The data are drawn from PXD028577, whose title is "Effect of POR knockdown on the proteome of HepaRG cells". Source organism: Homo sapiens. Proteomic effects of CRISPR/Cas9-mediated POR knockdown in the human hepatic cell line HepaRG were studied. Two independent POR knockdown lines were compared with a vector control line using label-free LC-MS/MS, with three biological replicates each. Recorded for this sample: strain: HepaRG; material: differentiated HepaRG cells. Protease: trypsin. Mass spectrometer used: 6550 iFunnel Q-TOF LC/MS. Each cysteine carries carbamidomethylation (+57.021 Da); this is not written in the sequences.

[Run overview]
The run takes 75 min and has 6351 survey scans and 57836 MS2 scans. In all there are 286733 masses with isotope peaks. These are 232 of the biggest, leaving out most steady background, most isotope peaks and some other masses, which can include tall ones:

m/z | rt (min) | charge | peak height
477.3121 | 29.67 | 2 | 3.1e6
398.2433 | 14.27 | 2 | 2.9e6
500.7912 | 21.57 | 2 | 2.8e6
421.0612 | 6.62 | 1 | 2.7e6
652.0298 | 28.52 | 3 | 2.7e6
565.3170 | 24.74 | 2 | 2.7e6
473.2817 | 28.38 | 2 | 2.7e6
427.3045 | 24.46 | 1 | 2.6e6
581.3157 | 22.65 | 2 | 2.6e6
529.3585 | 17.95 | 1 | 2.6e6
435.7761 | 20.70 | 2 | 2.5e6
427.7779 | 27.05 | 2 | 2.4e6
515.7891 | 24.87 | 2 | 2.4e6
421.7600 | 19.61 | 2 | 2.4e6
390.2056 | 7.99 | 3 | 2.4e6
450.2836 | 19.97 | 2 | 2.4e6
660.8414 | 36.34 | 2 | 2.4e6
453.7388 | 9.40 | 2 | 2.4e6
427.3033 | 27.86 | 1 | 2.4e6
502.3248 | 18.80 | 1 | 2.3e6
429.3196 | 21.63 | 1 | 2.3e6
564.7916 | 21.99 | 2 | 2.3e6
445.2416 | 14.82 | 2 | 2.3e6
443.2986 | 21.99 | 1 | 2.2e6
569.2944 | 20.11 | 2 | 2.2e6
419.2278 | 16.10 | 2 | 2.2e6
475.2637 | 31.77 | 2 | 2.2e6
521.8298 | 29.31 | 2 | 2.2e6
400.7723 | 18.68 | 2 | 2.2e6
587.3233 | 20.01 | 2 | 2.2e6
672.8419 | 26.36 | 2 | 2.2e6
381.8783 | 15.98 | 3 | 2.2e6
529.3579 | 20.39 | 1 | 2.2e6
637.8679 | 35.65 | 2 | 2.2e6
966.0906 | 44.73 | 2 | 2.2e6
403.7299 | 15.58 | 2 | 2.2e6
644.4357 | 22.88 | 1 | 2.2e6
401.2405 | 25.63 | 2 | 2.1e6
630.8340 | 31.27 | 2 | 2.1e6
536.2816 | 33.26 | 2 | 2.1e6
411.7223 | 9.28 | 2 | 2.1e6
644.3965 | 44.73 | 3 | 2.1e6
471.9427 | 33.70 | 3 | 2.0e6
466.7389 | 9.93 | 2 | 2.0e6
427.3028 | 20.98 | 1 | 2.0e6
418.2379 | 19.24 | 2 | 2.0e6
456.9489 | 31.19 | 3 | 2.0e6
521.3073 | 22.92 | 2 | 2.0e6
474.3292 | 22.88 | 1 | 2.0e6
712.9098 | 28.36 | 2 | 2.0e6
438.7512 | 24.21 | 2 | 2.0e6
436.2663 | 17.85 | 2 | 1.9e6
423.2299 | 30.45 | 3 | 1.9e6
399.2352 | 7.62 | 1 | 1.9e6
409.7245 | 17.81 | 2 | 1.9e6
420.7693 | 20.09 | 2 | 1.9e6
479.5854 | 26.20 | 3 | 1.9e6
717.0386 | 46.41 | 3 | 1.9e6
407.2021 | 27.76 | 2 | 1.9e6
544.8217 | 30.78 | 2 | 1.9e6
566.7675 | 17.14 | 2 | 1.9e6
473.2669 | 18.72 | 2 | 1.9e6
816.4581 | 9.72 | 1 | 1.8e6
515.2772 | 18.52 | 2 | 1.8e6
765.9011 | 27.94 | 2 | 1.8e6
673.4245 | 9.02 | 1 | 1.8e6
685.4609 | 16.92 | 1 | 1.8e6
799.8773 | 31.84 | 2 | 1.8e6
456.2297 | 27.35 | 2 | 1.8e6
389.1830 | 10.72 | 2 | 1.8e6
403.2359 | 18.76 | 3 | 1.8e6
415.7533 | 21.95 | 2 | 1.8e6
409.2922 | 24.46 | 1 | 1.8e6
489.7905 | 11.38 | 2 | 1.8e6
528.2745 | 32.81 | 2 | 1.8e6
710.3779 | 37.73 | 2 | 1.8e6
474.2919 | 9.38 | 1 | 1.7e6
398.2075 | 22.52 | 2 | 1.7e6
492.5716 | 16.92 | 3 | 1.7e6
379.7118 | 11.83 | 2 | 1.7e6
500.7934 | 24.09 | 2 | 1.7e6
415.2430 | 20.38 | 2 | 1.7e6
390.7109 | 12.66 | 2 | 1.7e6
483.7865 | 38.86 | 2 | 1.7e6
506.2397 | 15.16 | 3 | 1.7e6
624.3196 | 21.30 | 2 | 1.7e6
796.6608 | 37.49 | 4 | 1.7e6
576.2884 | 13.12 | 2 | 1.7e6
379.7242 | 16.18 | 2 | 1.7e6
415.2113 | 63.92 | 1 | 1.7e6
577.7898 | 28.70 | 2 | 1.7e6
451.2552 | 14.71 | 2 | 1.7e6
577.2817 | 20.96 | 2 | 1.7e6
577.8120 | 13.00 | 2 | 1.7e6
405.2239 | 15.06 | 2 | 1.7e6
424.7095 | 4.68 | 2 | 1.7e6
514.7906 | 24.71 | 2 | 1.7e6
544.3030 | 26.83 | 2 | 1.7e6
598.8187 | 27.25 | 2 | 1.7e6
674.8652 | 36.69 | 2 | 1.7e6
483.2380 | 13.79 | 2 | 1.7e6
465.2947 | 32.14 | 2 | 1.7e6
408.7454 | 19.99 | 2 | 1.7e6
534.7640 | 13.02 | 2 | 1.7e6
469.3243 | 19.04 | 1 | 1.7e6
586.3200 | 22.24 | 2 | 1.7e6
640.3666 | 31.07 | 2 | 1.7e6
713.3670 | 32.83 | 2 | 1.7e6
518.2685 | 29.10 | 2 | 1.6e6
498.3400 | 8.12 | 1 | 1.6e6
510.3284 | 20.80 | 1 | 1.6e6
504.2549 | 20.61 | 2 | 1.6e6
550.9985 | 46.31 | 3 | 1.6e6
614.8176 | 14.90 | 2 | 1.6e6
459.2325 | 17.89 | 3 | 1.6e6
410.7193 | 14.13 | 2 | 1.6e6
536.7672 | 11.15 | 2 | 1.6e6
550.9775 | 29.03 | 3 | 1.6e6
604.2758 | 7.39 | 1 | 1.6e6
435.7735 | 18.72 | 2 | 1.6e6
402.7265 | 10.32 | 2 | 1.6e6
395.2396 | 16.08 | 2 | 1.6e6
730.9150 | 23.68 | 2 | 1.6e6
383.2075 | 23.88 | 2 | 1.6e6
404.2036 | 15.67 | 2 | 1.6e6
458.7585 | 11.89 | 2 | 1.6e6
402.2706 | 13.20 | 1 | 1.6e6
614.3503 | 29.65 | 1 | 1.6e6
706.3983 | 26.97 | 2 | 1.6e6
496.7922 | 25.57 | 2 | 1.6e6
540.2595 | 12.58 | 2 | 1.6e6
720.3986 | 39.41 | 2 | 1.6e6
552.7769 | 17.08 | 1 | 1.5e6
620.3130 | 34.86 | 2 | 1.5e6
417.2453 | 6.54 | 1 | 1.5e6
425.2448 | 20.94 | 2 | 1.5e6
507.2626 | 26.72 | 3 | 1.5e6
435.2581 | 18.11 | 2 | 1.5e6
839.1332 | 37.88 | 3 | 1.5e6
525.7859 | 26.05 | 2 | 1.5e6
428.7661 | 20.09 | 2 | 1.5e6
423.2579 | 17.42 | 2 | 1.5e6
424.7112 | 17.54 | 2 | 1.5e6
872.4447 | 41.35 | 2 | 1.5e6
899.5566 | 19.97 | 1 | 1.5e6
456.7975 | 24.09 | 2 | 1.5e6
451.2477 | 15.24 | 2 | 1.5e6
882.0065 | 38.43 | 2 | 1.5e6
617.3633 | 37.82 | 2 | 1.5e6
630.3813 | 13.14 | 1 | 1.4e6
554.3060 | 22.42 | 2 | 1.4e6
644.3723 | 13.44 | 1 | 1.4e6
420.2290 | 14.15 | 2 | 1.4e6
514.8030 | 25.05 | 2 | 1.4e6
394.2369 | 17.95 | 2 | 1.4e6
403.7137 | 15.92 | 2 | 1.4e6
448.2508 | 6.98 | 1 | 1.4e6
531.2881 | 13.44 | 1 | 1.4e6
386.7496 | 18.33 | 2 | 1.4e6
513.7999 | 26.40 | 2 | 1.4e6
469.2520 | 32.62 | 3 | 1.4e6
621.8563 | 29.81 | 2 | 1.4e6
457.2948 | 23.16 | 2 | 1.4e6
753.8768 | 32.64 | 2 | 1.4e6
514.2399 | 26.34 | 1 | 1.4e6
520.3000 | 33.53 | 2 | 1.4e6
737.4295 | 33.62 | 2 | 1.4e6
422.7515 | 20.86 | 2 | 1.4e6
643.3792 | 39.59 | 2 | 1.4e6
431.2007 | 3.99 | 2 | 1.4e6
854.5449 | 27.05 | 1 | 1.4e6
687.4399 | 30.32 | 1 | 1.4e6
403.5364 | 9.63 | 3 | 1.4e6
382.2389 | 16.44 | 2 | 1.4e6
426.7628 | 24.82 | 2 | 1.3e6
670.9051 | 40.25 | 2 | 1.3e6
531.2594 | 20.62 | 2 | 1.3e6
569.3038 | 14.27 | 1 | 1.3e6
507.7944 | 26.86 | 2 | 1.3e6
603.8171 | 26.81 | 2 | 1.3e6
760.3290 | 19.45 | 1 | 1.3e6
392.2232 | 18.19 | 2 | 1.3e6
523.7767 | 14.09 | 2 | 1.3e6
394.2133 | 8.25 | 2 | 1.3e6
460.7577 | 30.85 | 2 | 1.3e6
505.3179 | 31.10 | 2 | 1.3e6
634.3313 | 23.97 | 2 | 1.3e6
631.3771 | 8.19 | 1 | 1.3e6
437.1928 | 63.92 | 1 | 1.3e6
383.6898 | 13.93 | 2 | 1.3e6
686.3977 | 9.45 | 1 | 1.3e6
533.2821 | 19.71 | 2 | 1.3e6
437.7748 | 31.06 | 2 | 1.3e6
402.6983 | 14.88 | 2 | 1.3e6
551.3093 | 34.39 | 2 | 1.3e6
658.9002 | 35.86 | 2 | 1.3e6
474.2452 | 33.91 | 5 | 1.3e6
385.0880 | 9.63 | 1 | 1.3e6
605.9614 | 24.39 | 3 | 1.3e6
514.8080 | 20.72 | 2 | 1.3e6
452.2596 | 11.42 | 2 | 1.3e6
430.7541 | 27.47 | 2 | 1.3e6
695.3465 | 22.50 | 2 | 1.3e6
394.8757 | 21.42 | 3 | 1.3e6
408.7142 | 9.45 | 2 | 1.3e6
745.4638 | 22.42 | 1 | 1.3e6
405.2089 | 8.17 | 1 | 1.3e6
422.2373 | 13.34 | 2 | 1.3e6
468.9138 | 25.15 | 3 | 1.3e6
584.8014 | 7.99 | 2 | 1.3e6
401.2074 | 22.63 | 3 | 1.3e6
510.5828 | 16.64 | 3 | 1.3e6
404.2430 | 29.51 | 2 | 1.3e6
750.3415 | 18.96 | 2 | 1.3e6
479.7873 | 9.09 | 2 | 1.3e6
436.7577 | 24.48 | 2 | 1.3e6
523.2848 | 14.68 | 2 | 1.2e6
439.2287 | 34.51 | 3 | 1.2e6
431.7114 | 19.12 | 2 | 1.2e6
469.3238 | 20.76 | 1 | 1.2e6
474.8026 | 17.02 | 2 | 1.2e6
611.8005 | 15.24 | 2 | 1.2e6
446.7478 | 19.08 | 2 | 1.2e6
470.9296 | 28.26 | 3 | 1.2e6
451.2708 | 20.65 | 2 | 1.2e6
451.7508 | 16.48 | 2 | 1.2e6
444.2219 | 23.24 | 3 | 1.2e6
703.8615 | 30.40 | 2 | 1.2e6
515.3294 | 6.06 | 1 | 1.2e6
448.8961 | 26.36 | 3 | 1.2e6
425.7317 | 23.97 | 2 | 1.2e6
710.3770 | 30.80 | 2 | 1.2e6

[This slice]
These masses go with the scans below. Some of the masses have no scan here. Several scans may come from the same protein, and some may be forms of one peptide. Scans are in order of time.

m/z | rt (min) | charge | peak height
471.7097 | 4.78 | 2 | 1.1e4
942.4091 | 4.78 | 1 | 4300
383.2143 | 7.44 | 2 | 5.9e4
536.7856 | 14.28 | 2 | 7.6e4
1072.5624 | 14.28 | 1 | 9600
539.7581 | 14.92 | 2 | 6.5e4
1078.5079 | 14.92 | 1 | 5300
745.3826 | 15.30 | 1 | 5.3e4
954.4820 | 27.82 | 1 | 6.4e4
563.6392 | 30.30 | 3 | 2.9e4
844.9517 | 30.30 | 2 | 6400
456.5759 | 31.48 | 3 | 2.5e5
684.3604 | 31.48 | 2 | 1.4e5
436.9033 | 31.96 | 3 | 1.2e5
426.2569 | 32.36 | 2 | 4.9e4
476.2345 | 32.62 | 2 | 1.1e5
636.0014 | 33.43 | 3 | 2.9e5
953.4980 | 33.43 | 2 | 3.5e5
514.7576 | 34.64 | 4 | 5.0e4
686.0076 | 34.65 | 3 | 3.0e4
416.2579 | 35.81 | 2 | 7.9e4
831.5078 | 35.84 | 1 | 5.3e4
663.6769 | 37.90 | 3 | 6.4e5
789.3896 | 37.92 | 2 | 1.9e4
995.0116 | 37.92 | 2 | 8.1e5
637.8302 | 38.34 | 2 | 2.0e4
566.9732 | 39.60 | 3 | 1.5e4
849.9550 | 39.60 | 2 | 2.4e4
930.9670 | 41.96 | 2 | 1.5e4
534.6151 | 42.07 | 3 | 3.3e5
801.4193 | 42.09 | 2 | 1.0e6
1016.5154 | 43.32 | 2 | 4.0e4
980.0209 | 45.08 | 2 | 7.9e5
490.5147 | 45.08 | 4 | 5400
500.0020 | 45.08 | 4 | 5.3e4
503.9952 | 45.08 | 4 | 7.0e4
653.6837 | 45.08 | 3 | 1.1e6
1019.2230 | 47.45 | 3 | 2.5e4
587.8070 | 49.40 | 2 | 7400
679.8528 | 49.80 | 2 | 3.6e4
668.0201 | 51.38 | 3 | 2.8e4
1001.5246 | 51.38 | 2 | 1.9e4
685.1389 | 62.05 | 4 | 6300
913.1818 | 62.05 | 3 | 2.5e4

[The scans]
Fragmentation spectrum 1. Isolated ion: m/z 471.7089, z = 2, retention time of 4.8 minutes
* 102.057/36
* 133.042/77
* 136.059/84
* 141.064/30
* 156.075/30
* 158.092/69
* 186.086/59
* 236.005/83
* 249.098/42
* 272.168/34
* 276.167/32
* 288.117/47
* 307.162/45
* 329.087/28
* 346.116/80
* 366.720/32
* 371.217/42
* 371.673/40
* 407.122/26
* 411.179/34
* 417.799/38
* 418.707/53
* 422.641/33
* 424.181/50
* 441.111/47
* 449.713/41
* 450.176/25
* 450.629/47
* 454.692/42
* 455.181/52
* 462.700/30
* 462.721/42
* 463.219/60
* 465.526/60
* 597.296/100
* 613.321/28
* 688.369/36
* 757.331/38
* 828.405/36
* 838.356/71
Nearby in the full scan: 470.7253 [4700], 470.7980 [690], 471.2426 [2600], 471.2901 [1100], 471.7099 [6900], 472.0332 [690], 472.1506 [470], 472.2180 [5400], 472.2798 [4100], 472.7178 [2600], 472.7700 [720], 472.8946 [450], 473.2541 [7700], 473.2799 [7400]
Fragment matches: 133.042 imm. C(cam); 158.092 a2; 186.086 b2; 276.167 y2; 329.087 b3-NH3; 346.116 b3; 462.700 prec-H2O++; 597.296 y5; 757.331 y6
ID: NACYTGTR
Estimated confidence: 90%

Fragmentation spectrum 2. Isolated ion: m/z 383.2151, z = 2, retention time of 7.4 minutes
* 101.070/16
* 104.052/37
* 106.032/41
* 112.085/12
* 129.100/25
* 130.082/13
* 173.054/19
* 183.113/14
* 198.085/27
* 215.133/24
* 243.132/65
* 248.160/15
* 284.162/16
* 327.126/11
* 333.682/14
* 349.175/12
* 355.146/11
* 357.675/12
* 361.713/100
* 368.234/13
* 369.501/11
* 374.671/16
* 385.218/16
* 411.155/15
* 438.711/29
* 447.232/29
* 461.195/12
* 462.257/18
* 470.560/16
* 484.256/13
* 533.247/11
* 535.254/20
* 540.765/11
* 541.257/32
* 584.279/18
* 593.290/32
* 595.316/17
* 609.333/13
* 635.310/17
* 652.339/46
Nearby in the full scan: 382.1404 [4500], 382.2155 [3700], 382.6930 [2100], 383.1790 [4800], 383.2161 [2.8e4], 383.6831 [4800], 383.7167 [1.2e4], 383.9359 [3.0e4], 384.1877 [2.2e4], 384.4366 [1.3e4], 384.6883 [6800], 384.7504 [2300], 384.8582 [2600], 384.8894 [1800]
Fragment matches: 595.316 y5; 635.310 y6-NH3; 652.339 y6
ID: LGGK[Carbamyl]GYK
Estimated confidence: 30%
Not ruled out: LGGKGYK[Carbamyl] [5%]
Localization is not certain.

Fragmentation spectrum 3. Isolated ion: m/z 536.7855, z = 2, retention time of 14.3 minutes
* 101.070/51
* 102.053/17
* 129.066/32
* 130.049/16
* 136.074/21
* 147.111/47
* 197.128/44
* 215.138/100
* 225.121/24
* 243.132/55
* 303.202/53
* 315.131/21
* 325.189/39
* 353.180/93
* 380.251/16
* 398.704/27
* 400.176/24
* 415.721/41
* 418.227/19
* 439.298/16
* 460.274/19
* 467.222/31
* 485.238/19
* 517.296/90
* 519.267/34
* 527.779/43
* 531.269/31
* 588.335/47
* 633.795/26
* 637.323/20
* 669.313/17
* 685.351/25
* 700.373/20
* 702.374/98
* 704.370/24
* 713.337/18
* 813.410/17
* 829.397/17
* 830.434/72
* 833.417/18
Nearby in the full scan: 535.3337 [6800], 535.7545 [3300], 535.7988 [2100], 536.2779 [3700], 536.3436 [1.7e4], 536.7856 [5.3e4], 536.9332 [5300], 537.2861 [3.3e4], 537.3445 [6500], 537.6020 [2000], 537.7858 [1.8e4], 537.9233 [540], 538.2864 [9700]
Fragment matches: 101.070 imm. Q; 102.053 a1; 147.111 y1; 315.131 b3; 418.227 y4; 467.222 b5-H2O; 485.238 b5; 517.296 y5; 527.779 prec-H2O++; 588.335 y6; 637.323 b7-H2O
ID: EGQAVAVPSSK
Estimated confidence: 99%

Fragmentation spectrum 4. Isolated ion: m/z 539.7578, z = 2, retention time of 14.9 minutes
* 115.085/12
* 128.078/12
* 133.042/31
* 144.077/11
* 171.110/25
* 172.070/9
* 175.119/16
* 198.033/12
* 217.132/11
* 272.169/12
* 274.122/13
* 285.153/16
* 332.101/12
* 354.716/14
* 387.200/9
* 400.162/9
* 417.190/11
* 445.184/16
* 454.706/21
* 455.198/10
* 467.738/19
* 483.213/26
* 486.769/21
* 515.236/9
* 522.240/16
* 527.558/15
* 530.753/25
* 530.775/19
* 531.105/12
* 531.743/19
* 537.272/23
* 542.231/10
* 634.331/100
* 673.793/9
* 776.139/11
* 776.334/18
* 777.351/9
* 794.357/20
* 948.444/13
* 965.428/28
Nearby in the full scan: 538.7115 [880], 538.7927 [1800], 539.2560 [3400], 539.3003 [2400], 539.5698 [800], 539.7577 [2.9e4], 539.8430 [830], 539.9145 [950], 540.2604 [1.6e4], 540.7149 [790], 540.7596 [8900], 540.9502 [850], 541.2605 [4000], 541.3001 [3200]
Fragment matches: 133.042 imm. C(cam); 144.077 int(GN-CO); 171.110 b2; 172.070 int(GN); 175.119 y1; 285.153 b3; 332.101 int(GNC); 417.190 a4; 445.184 b4; 454.706 y7++; 483.213 y8++; 530.753 prec-H2O++; 537.272 y4; 542.231 b5; 634.331 y5; 776.334 b7; 794.357 y6; 965.428 y8
ID: IGNCPFSQR
Estimated confidence: 99%

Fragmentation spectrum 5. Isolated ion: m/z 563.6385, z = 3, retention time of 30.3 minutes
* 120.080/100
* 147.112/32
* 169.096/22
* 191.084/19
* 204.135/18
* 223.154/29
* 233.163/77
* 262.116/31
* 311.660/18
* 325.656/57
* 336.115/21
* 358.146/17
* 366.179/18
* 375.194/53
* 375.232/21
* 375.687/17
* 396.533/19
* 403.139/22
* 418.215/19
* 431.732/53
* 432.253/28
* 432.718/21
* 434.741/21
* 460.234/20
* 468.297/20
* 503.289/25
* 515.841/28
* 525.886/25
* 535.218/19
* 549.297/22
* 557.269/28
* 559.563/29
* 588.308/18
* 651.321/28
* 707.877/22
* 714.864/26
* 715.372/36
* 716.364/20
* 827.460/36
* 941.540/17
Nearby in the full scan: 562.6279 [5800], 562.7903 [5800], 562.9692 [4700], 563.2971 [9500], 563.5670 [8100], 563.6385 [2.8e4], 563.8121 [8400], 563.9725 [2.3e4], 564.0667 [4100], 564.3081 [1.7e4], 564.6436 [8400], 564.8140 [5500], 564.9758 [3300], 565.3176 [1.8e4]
Fragment matches: 120.080 imm. F; 147.112 y1; 204.135 y2; 223.154 a2; 325.656 b5++; 366.179 b6-H2O++; 375.194 b6++; 431.732 b7++; 460.234 b8++; 707.877 b13++; 827.460 y9
ID: HIFDHVIGPEGVLAGK
Estimated confidence: 90%

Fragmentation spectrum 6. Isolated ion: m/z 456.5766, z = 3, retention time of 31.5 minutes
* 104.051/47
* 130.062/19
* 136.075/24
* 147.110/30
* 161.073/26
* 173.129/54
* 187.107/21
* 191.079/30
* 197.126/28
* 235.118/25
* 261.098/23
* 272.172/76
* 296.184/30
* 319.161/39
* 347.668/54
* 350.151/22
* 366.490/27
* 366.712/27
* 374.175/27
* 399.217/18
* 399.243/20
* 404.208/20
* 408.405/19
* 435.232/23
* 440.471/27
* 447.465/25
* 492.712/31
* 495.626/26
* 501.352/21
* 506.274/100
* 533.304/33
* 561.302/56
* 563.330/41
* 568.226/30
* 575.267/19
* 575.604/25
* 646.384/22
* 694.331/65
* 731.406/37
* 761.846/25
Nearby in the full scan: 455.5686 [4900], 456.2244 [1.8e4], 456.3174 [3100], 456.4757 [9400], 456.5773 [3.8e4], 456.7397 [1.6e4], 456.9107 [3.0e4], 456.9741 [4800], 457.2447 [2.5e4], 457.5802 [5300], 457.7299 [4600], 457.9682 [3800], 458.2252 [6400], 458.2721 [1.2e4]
Fragment matches: 104.051 imm. M; 136.075 imm. Y; 272.172 y2; 319.161 y5++; 347.668 y6++; 374.175 b3-NH3; 404.208 y7++; 435.232 y3; 506.274 y4; 533.304 a5; 561.302 b5; 694.331 y6; 731.406 b7
ID: KFDGILGMAYPR
Estimated confidence: 99%

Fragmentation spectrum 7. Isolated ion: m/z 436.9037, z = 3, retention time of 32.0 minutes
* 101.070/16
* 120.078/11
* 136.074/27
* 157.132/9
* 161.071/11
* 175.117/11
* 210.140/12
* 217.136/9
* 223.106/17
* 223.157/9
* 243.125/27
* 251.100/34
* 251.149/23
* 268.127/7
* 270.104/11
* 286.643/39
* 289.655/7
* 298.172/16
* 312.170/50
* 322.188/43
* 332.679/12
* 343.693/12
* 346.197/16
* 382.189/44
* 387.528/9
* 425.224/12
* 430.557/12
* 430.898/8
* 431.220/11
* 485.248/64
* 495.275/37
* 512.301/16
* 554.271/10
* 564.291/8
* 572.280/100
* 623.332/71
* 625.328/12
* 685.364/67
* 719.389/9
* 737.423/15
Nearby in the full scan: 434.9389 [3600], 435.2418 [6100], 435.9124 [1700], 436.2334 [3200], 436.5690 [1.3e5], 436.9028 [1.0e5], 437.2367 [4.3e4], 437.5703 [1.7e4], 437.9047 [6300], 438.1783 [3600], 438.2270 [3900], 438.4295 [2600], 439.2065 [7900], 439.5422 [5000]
Fragment matches: 101.070 imm. Q; 120.078 imm. F; 136.074 imm. Y; 175.117 y1; 223.106 int(SY-CO); 223.157 a2; 243.125 y3++; 251.100 int(SY); 251.149 b2; 286.643 y4++; 312.170 b5++; 322.188 y2; 382.189 b3; 430.898 prec-NH3+++; 485.248 y3; 495.275 b4; 554.271 y4-H2O; 572.280 y4; 623.332 b5; 685.364 y5; 719.389 b6-NH3
ID: LHMLQISYFR selected as M+1
Estimated confidence: 90%

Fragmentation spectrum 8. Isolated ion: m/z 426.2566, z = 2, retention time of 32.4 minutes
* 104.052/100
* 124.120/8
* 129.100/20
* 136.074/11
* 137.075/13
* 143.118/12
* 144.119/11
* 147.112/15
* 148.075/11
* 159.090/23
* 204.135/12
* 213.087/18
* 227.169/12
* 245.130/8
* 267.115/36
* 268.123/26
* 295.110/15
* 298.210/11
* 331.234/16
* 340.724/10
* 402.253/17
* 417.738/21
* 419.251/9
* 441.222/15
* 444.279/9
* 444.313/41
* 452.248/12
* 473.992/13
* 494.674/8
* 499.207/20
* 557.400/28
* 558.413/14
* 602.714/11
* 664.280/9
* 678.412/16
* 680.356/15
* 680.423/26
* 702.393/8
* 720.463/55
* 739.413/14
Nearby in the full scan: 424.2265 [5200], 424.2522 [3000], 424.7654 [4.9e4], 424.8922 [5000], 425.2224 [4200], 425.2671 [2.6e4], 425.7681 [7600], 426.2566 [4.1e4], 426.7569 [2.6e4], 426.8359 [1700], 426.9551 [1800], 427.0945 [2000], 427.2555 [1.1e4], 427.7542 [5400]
Fragment matches: 104.052 imm. M; 129.100 y1-H2O; 136.074 imm. Y; 147.112 y1; 267.115 a2; 295.110 b2; 298.210 int(LLA); 331.234 y3; 417.738 prec-NH3++; 444.313 y4; 557.400 y5; 720.463 y6
ID: MYLLALK
Estimated confidence: 99%

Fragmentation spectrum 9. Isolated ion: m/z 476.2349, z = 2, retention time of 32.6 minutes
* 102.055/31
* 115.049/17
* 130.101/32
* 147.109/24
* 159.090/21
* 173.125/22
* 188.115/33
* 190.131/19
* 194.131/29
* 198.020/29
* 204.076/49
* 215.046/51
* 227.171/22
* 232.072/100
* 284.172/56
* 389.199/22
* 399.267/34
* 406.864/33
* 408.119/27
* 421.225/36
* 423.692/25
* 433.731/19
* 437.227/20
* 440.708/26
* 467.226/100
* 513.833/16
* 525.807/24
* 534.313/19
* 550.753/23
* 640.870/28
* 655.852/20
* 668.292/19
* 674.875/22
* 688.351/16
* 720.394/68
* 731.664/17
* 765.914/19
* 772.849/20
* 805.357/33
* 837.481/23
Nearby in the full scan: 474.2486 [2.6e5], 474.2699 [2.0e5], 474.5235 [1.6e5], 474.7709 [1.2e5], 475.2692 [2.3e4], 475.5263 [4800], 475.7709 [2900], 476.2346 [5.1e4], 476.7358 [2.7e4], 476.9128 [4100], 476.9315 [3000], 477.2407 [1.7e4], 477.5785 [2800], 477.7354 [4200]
Fragment matches: 159.090 imm. W; 204.076 a2; 232.072 b2; 284.172 y2; 421.225 y3; 437.227 int(WIH); 440.708 y6++; 467.226 prec-H2O++; 534.313 y4; 668.292 b5; 720.394 y5; 805.357 b6
ID: ACWIHHK
Estimated confidence: 99%

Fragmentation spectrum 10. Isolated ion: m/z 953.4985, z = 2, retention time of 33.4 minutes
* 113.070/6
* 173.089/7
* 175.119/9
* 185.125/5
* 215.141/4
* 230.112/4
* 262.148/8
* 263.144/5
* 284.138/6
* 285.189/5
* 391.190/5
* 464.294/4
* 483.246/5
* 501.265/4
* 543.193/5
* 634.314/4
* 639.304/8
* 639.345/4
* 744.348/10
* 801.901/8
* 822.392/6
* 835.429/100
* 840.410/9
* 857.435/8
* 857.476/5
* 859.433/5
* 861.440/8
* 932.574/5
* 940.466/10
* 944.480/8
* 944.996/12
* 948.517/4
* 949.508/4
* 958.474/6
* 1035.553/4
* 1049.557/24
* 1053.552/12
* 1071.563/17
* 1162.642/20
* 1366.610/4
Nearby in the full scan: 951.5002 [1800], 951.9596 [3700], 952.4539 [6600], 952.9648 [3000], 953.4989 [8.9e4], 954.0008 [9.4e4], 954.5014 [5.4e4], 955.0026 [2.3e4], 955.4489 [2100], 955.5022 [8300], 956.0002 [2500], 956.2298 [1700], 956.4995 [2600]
Fragment matches: 173.089 int(AT); 175.119 y1; 185.125 b2; 230.112 int(TQ); 262.148 y2; 391.190 y3; 501.265 b5; 639.304 y5; 744.348 b7; 801.901 y14-H2O++; 835.429 y7; 840.410 b8-NH3; 857.435 b8; 861.440 y15++; 940.466 b9-H2O; 944.480 prec-H2O++; 944.996 prec-NH3++; 948.517 y8; 958.474 b9; 1049.557 y9; 1053.552 b10-H2O; 1071.563 b10; 1162.642 y10
ID: LATQSNEITIPVTFESR
Estimated confidence: 99%

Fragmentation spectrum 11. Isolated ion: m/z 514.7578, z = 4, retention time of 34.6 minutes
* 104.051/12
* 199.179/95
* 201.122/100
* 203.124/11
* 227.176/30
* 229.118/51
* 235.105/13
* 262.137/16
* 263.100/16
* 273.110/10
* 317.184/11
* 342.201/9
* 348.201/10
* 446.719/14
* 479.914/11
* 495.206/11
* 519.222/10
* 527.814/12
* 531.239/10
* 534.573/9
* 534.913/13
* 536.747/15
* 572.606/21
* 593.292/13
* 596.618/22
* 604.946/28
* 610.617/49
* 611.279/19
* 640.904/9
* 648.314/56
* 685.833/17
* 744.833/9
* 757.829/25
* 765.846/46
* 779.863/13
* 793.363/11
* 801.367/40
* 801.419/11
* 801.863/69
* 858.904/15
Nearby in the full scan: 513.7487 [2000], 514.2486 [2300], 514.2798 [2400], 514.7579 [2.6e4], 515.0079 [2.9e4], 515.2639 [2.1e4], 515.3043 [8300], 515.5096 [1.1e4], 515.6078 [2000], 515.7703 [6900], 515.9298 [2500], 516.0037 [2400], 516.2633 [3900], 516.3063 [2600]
Fragment matches: 199.179 a2; 227.176 b2; 342.201 b3; 531.239 int(IACW); 534.573 y12+++; 610.617 y14+++; 648.314 y15+++; 685.833 y10++; 765.846 y11++; 801.367 y12++; 801.863 y12++ iso1
ID: LLDIACWIHHKYNSDK[Carbamyl]
Estimated confidence: 30%
Not ruled out: LLDIACWIHHK[Carbamyl]YNSDK [5%]
Localization is not certain.

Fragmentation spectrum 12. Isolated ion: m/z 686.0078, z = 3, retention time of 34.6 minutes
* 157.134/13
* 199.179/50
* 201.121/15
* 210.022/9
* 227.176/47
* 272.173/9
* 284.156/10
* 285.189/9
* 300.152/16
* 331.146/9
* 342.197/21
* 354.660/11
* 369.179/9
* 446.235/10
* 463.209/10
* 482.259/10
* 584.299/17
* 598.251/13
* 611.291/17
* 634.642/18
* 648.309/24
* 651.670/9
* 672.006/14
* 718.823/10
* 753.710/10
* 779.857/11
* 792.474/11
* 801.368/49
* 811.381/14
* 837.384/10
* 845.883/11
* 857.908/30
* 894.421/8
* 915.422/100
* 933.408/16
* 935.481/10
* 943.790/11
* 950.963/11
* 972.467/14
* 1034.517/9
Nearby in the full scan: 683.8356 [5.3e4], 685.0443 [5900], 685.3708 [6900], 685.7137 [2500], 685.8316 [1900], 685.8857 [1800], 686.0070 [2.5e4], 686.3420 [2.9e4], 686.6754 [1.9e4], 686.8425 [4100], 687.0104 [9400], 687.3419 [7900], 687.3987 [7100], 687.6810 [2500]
Fragment matches: 199.179 a2; 227.176 b2; 648.309 y15+++; 801.368 y12++; 857.908 y13++; 915.422 y14++
ID: LLDIACWIHHKYNSDK[Carbamyl]
Estimated confidence: 30%
Not ruled out: LLDIACWIHHK[Carbamyl]YNSDK [10%]
Localization is not certain.

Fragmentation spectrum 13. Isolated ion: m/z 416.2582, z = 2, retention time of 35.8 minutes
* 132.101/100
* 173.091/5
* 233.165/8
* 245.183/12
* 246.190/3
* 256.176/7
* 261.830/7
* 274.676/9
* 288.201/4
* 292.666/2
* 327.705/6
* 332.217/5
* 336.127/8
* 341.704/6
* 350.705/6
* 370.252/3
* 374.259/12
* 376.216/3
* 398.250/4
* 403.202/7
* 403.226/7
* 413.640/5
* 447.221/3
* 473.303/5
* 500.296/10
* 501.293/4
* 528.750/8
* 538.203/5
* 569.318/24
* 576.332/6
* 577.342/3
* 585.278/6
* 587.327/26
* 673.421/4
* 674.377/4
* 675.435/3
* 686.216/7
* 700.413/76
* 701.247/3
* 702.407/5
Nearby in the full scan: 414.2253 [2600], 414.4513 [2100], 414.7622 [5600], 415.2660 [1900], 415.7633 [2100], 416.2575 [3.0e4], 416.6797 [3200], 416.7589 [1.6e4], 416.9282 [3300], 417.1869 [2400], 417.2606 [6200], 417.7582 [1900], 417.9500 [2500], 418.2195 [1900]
Fragment matches: 132.101 y1; 245.183 y2; 256.176 b2; 332.217 y3; 341.704 b6-H2O++; 350.705 b6++; 500.296 b4; 569.318 b5-H2O; 576.332 y5; 587.327 b5; 700.413 b6
ID: RVPFSLL
Estimated confidence: 85%

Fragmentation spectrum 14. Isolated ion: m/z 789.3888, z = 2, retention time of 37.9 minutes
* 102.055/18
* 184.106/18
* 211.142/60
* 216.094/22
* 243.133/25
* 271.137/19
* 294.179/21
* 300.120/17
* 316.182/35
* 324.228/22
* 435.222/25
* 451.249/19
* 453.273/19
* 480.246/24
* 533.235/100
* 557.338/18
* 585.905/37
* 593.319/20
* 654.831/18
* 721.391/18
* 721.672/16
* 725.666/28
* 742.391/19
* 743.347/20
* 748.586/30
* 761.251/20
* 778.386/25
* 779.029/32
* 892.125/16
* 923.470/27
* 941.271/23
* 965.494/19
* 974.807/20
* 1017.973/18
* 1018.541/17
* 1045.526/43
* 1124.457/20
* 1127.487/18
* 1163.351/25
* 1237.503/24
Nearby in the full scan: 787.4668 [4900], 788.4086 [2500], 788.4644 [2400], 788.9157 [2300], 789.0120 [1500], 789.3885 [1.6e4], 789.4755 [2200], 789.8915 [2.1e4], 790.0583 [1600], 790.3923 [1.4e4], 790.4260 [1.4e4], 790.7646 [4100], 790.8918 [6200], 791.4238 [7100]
Fragment matches: none made
ID: unidentified

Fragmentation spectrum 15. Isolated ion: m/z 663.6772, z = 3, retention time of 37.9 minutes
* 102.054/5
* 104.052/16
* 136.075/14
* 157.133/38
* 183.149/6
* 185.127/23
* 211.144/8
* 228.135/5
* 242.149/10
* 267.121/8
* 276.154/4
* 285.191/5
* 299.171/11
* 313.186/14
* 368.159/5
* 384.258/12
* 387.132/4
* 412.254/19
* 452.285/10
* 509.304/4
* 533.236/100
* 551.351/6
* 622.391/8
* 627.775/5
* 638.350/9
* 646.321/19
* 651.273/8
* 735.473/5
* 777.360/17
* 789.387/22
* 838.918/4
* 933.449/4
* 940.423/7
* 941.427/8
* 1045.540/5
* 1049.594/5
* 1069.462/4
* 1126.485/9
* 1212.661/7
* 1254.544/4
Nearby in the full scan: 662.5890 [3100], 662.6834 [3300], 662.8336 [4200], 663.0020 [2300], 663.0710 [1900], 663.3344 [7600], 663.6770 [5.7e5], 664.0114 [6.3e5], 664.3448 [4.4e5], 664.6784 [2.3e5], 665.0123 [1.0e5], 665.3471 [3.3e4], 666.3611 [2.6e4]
Fragment matches: 102.054 imm. E; 104.052 imm. M; 136.075 imm. Y; 157.133 a2; 183.149 int(PL-CO); 185.127 b2; 211.144 int(PL); 228.135 int(GAV); 242.149 b3; 267.121 y4++; 276.154 y2; 285.191 a4; 299.171 int(IQG); 313.186 b4; 384.258 a5; 387.132 int(PCE); 412.254 b5; 452.285 int(PLIQ); 509.304 b6; 533.236 y4; 622.391 b7; 627.775 y10++; 638.350 int(PLIQGE); 646.321 y5; 735.473 b8; 777.360 y6; 789.387 y13++; 838.918 y14++; 940.423 y7; 941.427 y7 iso1; 1049.594 b11; 1069.462 y8; 1126.485 y9; 1212.661 b12; 1254.544 y10
ID: AIGAVPLIQGEYMIPCEK
Estimated confidence: 99%

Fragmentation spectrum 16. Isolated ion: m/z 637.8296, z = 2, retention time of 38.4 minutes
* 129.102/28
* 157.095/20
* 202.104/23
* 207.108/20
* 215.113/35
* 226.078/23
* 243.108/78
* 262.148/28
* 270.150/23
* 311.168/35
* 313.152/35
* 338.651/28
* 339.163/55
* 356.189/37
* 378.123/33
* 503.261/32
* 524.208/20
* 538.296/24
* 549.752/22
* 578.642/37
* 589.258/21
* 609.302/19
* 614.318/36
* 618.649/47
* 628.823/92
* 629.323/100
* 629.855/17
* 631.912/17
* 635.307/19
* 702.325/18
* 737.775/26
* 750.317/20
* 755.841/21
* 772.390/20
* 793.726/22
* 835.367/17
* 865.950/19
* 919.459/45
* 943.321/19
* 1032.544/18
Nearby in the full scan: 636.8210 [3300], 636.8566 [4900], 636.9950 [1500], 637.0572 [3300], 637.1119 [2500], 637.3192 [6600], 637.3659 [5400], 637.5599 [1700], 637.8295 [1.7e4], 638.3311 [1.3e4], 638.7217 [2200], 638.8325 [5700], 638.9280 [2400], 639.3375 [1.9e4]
Fragment matches: 215.113 a2; 226.078 b2-NH3; 243.108 b2; 262.148 y2; 339.163 b3-NH3; 356.189 b3; 503.261 b4; 538.296 y4; 628.823 prec-H2O++; 629.323 prec-NH3++; 772.390 y6; 919.459 y7; 1032.544 y8
ID: QNIFSFYLSR
Estimated confidence: 99%

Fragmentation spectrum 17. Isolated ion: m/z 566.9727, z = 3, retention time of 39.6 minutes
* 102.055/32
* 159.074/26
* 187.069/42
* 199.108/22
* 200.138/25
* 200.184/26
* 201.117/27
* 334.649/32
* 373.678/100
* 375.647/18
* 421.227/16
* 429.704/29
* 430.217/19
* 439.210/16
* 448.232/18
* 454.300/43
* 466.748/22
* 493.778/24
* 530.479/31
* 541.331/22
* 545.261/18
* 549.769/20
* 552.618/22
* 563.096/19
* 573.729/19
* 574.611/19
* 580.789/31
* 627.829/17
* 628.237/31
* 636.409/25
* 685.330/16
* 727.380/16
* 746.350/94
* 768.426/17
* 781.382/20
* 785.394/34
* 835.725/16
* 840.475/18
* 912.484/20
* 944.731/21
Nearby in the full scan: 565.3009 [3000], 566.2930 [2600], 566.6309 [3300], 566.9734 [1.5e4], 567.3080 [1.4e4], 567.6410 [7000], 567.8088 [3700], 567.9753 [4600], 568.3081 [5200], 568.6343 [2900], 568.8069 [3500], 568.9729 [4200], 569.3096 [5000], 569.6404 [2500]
Fragment matches: 102.055 imm. E; 200.138 a2; 373.678 y6++; 430.217 y7++; 454.300 b4; 541.331 b5; 636.409 b6-H2O; 727.380 y13-H2O++; 746.350 y6; 840.475 b8
ID: NILLSIGELPQEMNK
Estimated confidence: 90%

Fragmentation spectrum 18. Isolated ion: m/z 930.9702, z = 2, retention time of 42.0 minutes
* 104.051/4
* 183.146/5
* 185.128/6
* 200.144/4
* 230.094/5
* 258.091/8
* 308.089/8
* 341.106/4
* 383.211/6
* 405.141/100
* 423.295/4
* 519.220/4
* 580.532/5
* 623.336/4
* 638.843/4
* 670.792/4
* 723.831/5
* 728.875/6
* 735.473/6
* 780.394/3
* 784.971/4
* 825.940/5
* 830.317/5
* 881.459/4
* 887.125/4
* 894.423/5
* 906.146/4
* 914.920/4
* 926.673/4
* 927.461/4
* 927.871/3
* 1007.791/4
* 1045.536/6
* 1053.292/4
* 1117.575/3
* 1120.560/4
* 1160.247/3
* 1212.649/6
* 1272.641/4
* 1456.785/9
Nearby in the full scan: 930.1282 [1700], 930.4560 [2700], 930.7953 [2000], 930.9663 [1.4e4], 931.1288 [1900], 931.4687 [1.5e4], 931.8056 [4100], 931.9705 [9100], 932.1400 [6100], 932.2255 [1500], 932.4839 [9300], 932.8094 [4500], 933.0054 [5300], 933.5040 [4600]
Relative to scan 15, the neutral mass is about 128.08 Da lighter. Recurring here: scan 15's b2, b8 and b12.
Fragment matches: 104.051 imm. M; 185.128 b2; 230.094 int(PC-CO); 258.091 int(PC); 308.089 y2; 405.141 y3; 423.295 int(VPLI); 735.473 b8; 1212.649 b12; 1456.785 b14
ID: AIGAVPLIQGEYMIPCE
Estimated confidence: 55%

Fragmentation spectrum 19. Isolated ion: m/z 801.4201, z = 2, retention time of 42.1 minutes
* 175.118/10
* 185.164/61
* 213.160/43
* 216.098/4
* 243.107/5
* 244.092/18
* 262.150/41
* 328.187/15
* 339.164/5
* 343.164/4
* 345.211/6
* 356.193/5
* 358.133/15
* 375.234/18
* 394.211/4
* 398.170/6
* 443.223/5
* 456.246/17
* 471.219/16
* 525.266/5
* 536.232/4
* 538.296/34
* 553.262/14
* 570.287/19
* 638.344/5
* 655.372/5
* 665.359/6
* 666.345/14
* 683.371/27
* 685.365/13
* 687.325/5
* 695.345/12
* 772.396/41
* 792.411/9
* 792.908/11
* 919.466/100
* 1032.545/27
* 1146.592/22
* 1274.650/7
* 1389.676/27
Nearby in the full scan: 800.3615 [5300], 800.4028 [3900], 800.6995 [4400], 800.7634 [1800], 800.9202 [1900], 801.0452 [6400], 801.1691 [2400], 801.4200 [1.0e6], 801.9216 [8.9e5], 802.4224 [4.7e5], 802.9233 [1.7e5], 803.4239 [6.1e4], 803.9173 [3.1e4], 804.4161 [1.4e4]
Against scan 16, this peptide measures about 327.18 Da heavier. Shared peaks include scan 16's y2, y4, y6, y7 and y8. Moved by the same mass: that scan's b2 to 570.287 (b5 here), b3 to 683.371 (b6 here).
Fragment matches: 175.118 y1; 185.164 a2; 213.160 b2; 216.098 int(DQ-CO); 243.107 int(QN); 244.092 int(DQ); 262.150 y2; 328.187 b3; 356.193 int(QNI); 358.133 int(DQN); 375.234 y3; 398.170 int(SFY); 456.246 b4; 471.219 int(DQNI); 538.296 y4; 553.262 b5-NH3; 570.287 b5; 655.372 a6; 665.359 b6-H2O; 666.345 b6-NH3; 683.371 b6; 685.365 y5; 695.345 y11++; 772.396 y6; 792.411 prec-H2O++; 792.908 prec-NH3++; 919.466 y7; 1032.545 y8; 1146.592 y9; 1274.650 y10; 1389.676 y11
ID: LVDQNIFSFYLSR
Estimated confidence: 99%

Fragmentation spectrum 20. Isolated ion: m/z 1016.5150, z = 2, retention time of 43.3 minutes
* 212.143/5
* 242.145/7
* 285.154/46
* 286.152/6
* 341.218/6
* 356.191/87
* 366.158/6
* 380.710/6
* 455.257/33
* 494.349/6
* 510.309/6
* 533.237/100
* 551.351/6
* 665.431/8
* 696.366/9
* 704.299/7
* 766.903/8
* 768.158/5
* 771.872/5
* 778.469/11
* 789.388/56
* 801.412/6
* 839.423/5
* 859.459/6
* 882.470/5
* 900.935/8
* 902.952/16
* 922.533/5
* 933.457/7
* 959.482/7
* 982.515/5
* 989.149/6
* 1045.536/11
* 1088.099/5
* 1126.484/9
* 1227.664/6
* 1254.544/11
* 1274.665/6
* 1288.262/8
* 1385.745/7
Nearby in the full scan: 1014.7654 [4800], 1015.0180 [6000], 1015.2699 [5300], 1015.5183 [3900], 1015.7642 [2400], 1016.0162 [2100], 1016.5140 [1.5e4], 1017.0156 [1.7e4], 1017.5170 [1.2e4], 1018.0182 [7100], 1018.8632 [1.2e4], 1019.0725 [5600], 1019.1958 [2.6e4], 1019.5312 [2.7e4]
Fragment matches: 285.154 b3; 341.218 int(IGAV); 356.191 b4; 455.257 b5; 533.237 y4; 778.469 b8; 789.388 y13++; 902.952 y16++; 959.482 y17++; 1126.484 y9; 1254.544 y10
ID: [Carbamyl]-AIGAVPLIQGEYMIPCEK
Estimated confidence: 40%

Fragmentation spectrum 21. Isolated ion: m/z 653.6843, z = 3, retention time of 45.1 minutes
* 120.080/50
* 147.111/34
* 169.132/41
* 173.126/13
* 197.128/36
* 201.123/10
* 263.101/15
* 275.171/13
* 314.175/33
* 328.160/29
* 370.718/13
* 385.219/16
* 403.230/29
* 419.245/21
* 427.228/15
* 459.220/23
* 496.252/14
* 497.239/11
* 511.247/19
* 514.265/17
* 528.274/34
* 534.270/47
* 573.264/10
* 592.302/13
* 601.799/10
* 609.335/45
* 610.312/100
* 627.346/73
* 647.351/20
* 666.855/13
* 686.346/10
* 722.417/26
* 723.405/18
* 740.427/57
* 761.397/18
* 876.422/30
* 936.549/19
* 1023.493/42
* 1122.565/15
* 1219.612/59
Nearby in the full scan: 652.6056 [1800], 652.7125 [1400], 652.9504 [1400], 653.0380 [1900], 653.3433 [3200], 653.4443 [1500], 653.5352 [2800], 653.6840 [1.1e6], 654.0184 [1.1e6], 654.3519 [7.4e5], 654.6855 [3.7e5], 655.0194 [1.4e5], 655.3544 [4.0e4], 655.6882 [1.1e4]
Fragment matches: 120.080 imm. F; 147.111 y1; 169.132 int(PV-CO); 173.126 a2; 197.128 int(PV); 201.123 b2; 263.101 int(FD); 275.171 y2; 328.160 int(VNN); 385.219 y3-H2O; 403.230 y3; 427.228 int(VNNV); 459.220 int(PVFD); 511.247 b5-NH3; 528.274 b5; 534.270 y4; 573.264 int(PVFDN); 601.799 y10-NH3++; 609.335 b6-H2O; 610.312 y10++; 627.346 b6; 647.351 y5; 666.855 y11++; 686.346 int(PVFDNL); 722.417 b7-H2O; 723.405 b7-NH3; 740.427 b7; 761.397 y6; 876.422 y7; 936.549 b9; 1023.493 y8; 1122.565 y9; 1219.612 y10
ID: ISVNNVLPVFDNLMQQK
Estimated confidence: 99%

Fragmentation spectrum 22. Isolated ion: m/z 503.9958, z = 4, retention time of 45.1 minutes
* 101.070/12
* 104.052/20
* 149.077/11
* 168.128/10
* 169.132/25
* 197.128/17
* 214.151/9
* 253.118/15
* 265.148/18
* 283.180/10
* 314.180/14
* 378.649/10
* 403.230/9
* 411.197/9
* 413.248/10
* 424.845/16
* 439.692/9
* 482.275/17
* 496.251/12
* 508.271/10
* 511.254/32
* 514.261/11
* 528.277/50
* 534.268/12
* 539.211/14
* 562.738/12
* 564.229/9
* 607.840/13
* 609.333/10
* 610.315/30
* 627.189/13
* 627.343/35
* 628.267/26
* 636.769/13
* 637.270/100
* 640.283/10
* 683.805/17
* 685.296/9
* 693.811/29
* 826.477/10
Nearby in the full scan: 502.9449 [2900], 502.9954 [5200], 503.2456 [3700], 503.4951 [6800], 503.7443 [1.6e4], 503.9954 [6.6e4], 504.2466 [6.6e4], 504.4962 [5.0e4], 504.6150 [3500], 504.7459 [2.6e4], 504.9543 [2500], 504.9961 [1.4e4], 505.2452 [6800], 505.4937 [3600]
Fragment matches: 101.070 imm. Q; 104.052 imm. M; 169.132 int(PV-CO); 197.128 int(PV); 403.230 y3; 511.254 b5-NH3; 528.277 b5; 539.211 y8++; 609.333 b6-H2O; 610.315 b6-NH3; 627.343 b6; 628.267 y10-H2O++; 637.270 y10++; 685.296 y11-NH3++; 693.811 y11++
ID: ISVNNVLPVFDNLM[Oxidation]QQK with a calcium ion in place of two protons (+37.947 Da); the site is not settled
Estimated confidence: 30%

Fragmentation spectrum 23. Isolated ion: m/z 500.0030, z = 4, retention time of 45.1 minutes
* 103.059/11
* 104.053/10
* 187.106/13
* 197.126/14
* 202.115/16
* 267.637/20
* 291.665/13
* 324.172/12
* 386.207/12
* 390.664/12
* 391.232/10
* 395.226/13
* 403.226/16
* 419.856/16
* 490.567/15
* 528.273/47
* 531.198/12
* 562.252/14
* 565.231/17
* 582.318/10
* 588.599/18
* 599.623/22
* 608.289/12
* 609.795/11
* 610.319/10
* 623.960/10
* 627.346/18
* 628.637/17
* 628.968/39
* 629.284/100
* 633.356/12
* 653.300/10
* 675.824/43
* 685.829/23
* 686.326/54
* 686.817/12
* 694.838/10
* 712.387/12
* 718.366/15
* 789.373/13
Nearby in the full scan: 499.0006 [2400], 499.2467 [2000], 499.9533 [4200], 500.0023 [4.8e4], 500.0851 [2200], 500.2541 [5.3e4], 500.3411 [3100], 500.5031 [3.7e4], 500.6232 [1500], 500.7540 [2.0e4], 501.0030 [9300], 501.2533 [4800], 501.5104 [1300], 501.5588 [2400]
Fragment matches: 104.053 imm. M; 202.115 y3++; 267.637 y4++; 324.172 y5++; 386.207 y3-NH3; 403.226 y3; 528.273 b5; 610.319 b6-NH3; 627.346 b6; 629.284 y10++; 685.829 y11++
ID: ISVNNVLPVFDNLMQQK and a calcium ion in place of two protons (+37.947 Da), position not fixed by the fragments
Estimated confidence: 40%

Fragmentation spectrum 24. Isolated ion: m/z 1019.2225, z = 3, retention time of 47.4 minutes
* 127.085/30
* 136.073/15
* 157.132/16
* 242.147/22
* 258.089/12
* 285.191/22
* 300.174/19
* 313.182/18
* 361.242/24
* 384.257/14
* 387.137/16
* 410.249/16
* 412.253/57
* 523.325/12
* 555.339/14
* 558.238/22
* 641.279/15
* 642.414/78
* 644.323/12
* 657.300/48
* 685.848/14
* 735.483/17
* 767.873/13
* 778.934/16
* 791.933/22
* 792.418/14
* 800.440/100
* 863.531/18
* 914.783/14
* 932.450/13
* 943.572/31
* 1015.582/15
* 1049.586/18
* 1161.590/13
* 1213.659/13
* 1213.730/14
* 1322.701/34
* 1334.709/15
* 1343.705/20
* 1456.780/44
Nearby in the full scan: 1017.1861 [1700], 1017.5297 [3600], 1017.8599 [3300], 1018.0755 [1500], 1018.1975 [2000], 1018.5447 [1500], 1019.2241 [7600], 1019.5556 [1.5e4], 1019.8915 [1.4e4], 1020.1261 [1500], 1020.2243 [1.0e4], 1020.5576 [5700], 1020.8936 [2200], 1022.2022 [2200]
Fragment matches: 136.073 imm. Y; 157.132 a2; 242.147 b3; 258.089 int(PC); 285.191 a4; 313.182 b4; 361.242 y3; 384.257 a5; 412.253 b5; 642.414 y6; 657.300 int(PCEK[Carbamyl]V); 735.483 b8; 791.933 y14-NH3++; 800.440 y14++; 863.531 b9; 943.572 y9; 1049.586 b11; 1213.730 y11; 1322.701 y23++; 1343.705 b13; 1456.780 b14
ID: AIGAVPLIQGEYMIPCEK[Carbamyl]VSTLPAITLK
Estimated confidence: 40%

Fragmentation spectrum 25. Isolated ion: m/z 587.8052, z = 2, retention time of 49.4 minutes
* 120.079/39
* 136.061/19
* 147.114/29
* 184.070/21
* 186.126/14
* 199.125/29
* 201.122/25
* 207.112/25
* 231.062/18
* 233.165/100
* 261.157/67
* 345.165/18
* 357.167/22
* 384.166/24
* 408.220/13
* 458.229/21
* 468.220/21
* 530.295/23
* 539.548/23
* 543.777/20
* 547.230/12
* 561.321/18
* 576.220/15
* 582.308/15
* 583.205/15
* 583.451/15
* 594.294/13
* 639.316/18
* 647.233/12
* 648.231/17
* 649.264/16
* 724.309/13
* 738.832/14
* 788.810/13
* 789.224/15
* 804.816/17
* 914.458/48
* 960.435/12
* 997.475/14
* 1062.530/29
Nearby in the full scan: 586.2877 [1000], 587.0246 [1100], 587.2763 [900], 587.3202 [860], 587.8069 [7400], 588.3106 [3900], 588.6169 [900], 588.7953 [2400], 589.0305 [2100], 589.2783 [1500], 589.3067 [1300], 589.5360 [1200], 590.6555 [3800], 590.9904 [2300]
Fragment matches: 120.079 imm. F; 147.114 y1; 233.165 a2; 261.157 b2; 408.220 b3; 914.458 y6
ID: LFFWWFTK
Estimated confidence: 80%

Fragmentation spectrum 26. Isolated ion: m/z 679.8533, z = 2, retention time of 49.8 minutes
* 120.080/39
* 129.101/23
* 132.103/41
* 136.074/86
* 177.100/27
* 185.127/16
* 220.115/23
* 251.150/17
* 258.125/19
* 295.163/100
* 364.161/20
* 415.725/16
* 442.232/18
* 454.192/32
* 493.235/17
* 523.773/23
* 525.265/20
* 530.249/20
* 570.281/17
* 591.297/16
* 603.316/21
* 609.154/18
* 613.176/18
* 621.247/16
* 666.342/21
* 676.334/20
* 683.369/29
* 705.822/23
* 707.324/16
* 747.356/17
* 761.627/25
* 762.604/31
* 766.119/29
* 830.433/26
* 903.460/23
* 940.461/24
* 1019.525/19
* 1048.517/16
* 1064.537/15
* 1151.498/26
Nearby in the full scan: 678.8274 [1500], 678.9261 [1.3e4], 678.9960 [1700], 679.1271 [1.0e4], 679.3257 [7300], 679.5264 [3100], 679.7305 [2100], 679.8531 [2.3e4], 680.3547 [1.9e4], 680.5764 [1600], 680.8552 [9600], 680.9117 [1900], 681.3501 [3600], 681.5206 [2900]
Compared with scan 19, the neutral mass is about 243.13 Da lighter. Shared peaks include that scan's b5 and b6. Moved by the same mass: that scan's y3 to 132.103 (y1 here), y4 to 295.163 (y2 here), y5 to 442.232 (y3 here), y7 to 676.334 (y5 here), y9 to 903.460 (y7 here).
Fragment matches: 120.080 imm. F; 132.103 y1; 136.074 imm. Y; 295.163 y2; 442.232 y3; 570.281 b5; 666.342 b6-NH3; 676.334 y5; 683.369 b6; 830.433 b7; 903.460 y7; 1064.537 b9
ID: LVDQNIFSFYL
Estimated confidence: 99%

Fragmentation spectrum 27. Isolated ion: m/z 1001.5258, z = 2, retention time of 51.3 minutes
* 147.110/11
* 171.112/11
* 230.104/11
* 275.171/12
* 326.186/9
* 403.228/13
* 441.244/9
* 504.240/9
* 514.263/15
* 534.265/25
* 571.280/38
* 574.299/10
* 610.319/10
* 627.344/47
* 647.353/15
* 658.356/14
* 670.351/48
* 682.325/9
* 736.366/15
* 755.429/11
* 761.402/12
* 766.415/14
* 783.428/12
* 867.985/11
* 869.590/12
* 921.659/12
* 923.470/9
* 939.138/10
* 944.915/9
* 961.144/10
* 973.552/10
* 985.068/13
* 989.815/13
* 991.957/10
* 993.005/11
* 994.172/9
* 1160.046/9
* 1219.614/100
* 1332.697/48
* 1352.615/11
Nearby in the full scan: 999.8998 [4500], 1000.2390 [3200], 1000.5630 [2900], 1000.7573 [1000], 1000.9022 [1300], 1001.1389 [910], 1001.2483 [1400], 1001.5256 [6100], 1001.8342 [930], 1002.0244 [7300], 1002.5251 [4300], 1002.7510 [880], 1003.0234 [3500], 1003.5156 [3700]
Relative to scan 21, this peptide measures about 43.01 Da heavier. Shared peaks include scan 21's y2, y3, y4, y5, y6, y10 and y10++. Moved by the same mass: that scan's b5 to 571.280, b6 to 670.351, b7 to 783.428.
Fragment matches: 275.171 y2; 403.228 y3; 441.244 int(NNVL); 534.265 y4; 571.280 b5; 610.319 y10++; 647.353 y5; 670.351 b6; 761.402 y6; 766.415 b7-NH3; 783.428 b7; 923.470 y16++; 993.005 prec-NH3++; 1219.614 y10; 1332.697 y11
ID: [Carbamyl]-ISVNNVLPVFDNLMQQK
Estimated confidence: 85%

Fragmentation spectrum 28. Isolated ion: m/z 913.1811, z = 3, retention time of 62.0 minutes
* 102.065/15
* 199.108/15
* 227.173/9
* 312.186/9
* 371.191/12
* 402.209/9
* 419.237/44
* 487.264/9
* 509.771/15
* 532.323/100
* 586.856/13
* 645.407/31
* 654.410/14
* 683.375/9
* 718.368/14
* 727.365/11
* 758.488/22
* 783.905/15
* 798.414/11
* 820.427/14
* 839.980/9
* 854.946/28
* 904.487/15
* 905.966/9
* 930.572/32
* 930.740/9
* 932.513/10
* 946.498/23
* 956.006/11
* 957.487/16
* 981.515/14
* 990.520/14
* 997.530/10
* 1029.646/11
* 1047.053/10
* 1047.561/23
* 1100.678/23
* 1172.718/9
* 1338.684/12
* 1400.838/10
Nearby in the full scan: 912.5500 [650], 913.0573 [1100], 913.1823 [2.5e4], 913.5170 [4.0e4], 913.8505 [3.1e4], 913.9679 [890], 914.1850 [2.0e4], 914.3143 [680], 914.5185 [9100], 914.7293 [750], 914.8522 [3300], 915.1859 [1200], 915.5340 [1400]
Fragment matches: 199.108 int(PT); 227.173 int(LL); 371.191 int(LAGE); 402.209 y3-NH3; 419.237 y3; 532.323 y4; 645.407 y5; 718.368 b14-H2O++; 727.365 b14++; 758.488 y6; 783.905 b15++; 854.946 b17++; 904.487 b18++; 930.572 y8; 981.515 b20-H2O++; 990.520 b20++; 1029.646 y9; 1047.053 b21++; 1047.561 b21++ iso1; 1100.678 y10; 1338.684 b13
ID: LHTYLAGEAPTLADLAAVTALLLPFR
Estimated confidence: 90%

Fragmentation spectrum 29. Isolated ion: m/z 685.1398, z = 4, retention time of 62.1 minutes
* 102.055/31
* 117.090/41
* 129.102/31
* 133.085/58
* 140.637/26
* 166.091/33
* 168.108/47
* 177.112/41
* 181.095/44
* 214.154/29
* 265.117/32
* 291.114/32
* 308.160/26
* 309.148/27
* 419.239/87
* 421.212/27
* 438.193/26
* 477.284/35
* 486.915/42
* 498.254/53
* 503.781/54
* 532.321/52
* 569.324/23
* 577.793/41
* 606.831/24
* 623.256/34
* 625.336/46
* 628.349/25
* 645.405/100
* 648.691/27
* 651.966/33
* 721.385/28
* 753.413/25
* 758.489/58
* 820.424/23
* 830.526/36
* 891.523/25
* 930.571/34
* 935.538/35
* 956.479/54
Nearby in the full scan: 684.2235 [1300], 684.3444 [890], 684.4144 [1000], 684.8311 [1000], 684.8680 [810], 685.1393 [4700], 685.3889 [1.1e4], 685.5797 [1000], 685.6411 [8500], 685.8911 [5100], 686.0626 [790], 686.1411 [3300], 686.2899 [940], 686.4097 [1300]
Same neutral mass as scan 28, at another charge and at about the same time. Recurring here: scan 28's y3, y4, y5, y6 and y8.
Fragment matches: 102.055 imm. E; 419.239 y3; 498.254 int(PTLAD); 532.321 y4; 577.793 b11++; 625.336 b12-H2O++; 645.405 y5; 758.489 y6; 891.523 y17++; 930.571 y8; 956.479 b9
ID: LHTYLAGEAPTLADLAAVTALLLPFR
Estimated confidence: 90%

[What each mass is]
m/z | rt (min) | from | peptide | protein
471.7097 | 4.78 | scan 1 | NACYTGTR | PLXNB2
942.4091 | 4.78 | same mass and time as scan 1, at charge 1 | NACYTGTR | PLXNB2
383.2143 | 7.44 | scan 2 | LGGK[Carbamyl]GYK (only a guess) | CTSD, if the peptide is right
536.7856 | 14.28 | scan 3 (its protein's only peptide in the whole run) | EGQAVAVPSSK | BNC2 (rests on one peptide)
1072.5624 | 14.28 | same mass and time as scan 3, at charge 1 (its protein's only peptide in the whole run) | EGQAVAVPSSK | BNC2 (rests on one peptide)
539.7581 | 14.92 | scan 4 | IGNCPFSQR | CLIC1 (or a close relative)
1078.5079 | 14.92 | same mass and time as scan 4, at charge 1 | IGNCPFSQR | CLIC1 (or a close relative)
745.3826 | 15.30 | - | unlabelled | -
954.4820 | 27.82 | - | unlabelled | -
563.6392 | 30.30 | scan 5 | HIFDHVIGPEGVLAGK | ABCC3
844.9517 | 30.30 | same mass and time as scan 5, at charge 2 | HIFDHVIGPEGVLAGK | ABCC3
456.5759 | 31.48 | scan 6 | KFDGILGMAYPR | CTSD
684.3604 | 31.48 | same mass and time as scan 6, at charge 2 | KFDGILGMAYPR | CTSD
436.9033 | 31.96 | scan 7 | LHMLQISYFR selected as M+1 | PROCR
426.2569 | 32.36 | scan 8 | MYLLALK | MTTP
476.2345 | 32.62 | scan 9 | ACWIHHK | CTSD
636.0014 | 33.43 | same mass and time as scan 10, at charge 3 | LATQSNEITIPVTFESR | HSPB1
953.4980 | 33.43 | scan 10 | LATQSNEITIPVTFESR | HSPB1
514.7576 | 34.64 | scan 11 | LLDIACWIHHKYNSDK[Carbamyl] (only a guess) | CTSD, if the peptide is right
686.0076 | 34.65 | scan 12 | LLDIACWIHHKYNSDK[Carbamyl] (only a guess) | CTSD, if the peptide is right
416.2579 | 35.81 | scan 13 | RVPFSLL | HSPB1
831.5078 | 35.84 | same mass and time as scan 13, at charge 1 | RVPFSLL | HSPB1
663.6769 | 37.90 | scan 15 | AIGAVPLIQGEYMIPCEK | CTSD
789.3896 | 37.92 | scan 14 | unlabelled | -
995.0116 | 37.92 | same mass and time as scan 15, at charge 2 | AIGAVPLIQGEYMIPCEK | CTSD
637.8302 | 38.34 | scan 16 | QNIFSFYLSR | CTSD
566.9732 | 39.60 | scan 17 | NILLSIGELPQEMNK | MTTP
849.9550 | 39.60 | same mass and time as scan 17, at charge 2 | NILLSIGELPQEMNK | MTTP
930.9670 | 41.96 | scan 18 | AIGAVPLIQGEYMIPCE (uncertain) | CTSD, if the peptide is right
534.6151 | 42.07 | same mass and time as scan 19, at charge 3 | LVDQNIFSFYLSR | CTSD
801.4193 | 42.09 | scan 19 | LVDQNIFSFYLSR | CTSD
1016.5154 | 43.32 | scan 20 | [Carbamyl]-AIGAVPLIQGEYMIPCEK (only a guess) | CTSD, if the peptide is right
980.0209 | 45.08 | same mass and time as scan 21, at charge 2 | ISVNNVLPVFDNLMQQK | CTSD
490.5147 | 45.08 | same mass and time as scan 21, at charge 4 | ISVNNVLPVFDNLMQQK | CTSD
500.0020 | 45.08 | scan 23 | ISVNNVLPVFDNLMQQK plus a calcium ion in place of two protons (+37.947 Da), site not determined (only a guess) | CTSD, if the peptide is right
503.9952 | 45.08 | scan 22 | ISVNNVLPVFDNLM[Oxidation]QQK with a calcium ion in place of two protons (+37.947 Da) (unlocalised) (only a guess) | CTSD, if the peptide is right
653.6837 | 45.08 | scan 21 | ISVNNVLPVFDNLMQQK | CTSD
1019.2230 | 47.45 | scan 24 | AIGAVPLIQGEYMIPCEK[Carbamyl]VSTLPAITLK (only a guess) | CTSD, if the peptide is right
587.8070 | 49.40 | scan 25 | LFFWWFTK (uncertain) | ABCC3, if the peptide is right
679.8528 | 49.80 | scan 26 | LVDQNIFSFYL | CTSD
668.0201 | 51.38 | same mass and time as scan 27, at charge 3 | [Carbamyl]-ISVNNVLPVFDNLMQQK | CTSD
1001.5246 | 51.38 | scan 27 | [Carbamyl]-ISVNNVLPVFDNLMQQK | CTSD
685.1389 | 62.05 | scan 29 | LHTYLAGEAPTLADLAAVTALLLPFR | VARS1
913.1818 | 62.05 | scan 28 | LHTYLAGEAPTLADLAAVTALLLPFR | VARS1

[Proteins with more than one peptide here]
- Scans 6, 9, 15, 16, 19, 21, 26 and 27: 7 peptides of Cathepsin D (CTSD, P07339). These scans cover residues 116-122, 194-235 and 314-331 of its 412 residues. Scans 2, 11, 12, 18, 20, 22, 23 and 24 may belong here too.
- Scans 8 and 17: 2 peptides of Microsomal triglyceride transfer protein large subunit (MTTP, P55157). These scans cover residues 472-478 and 559-573 of its 894 residues.
- Scans 10 and 13: 2 peptides of Heat shock protein beta-1 (HSPB1, P04792). These scans cover residues 5-11 and 172-188 of its 205 residues.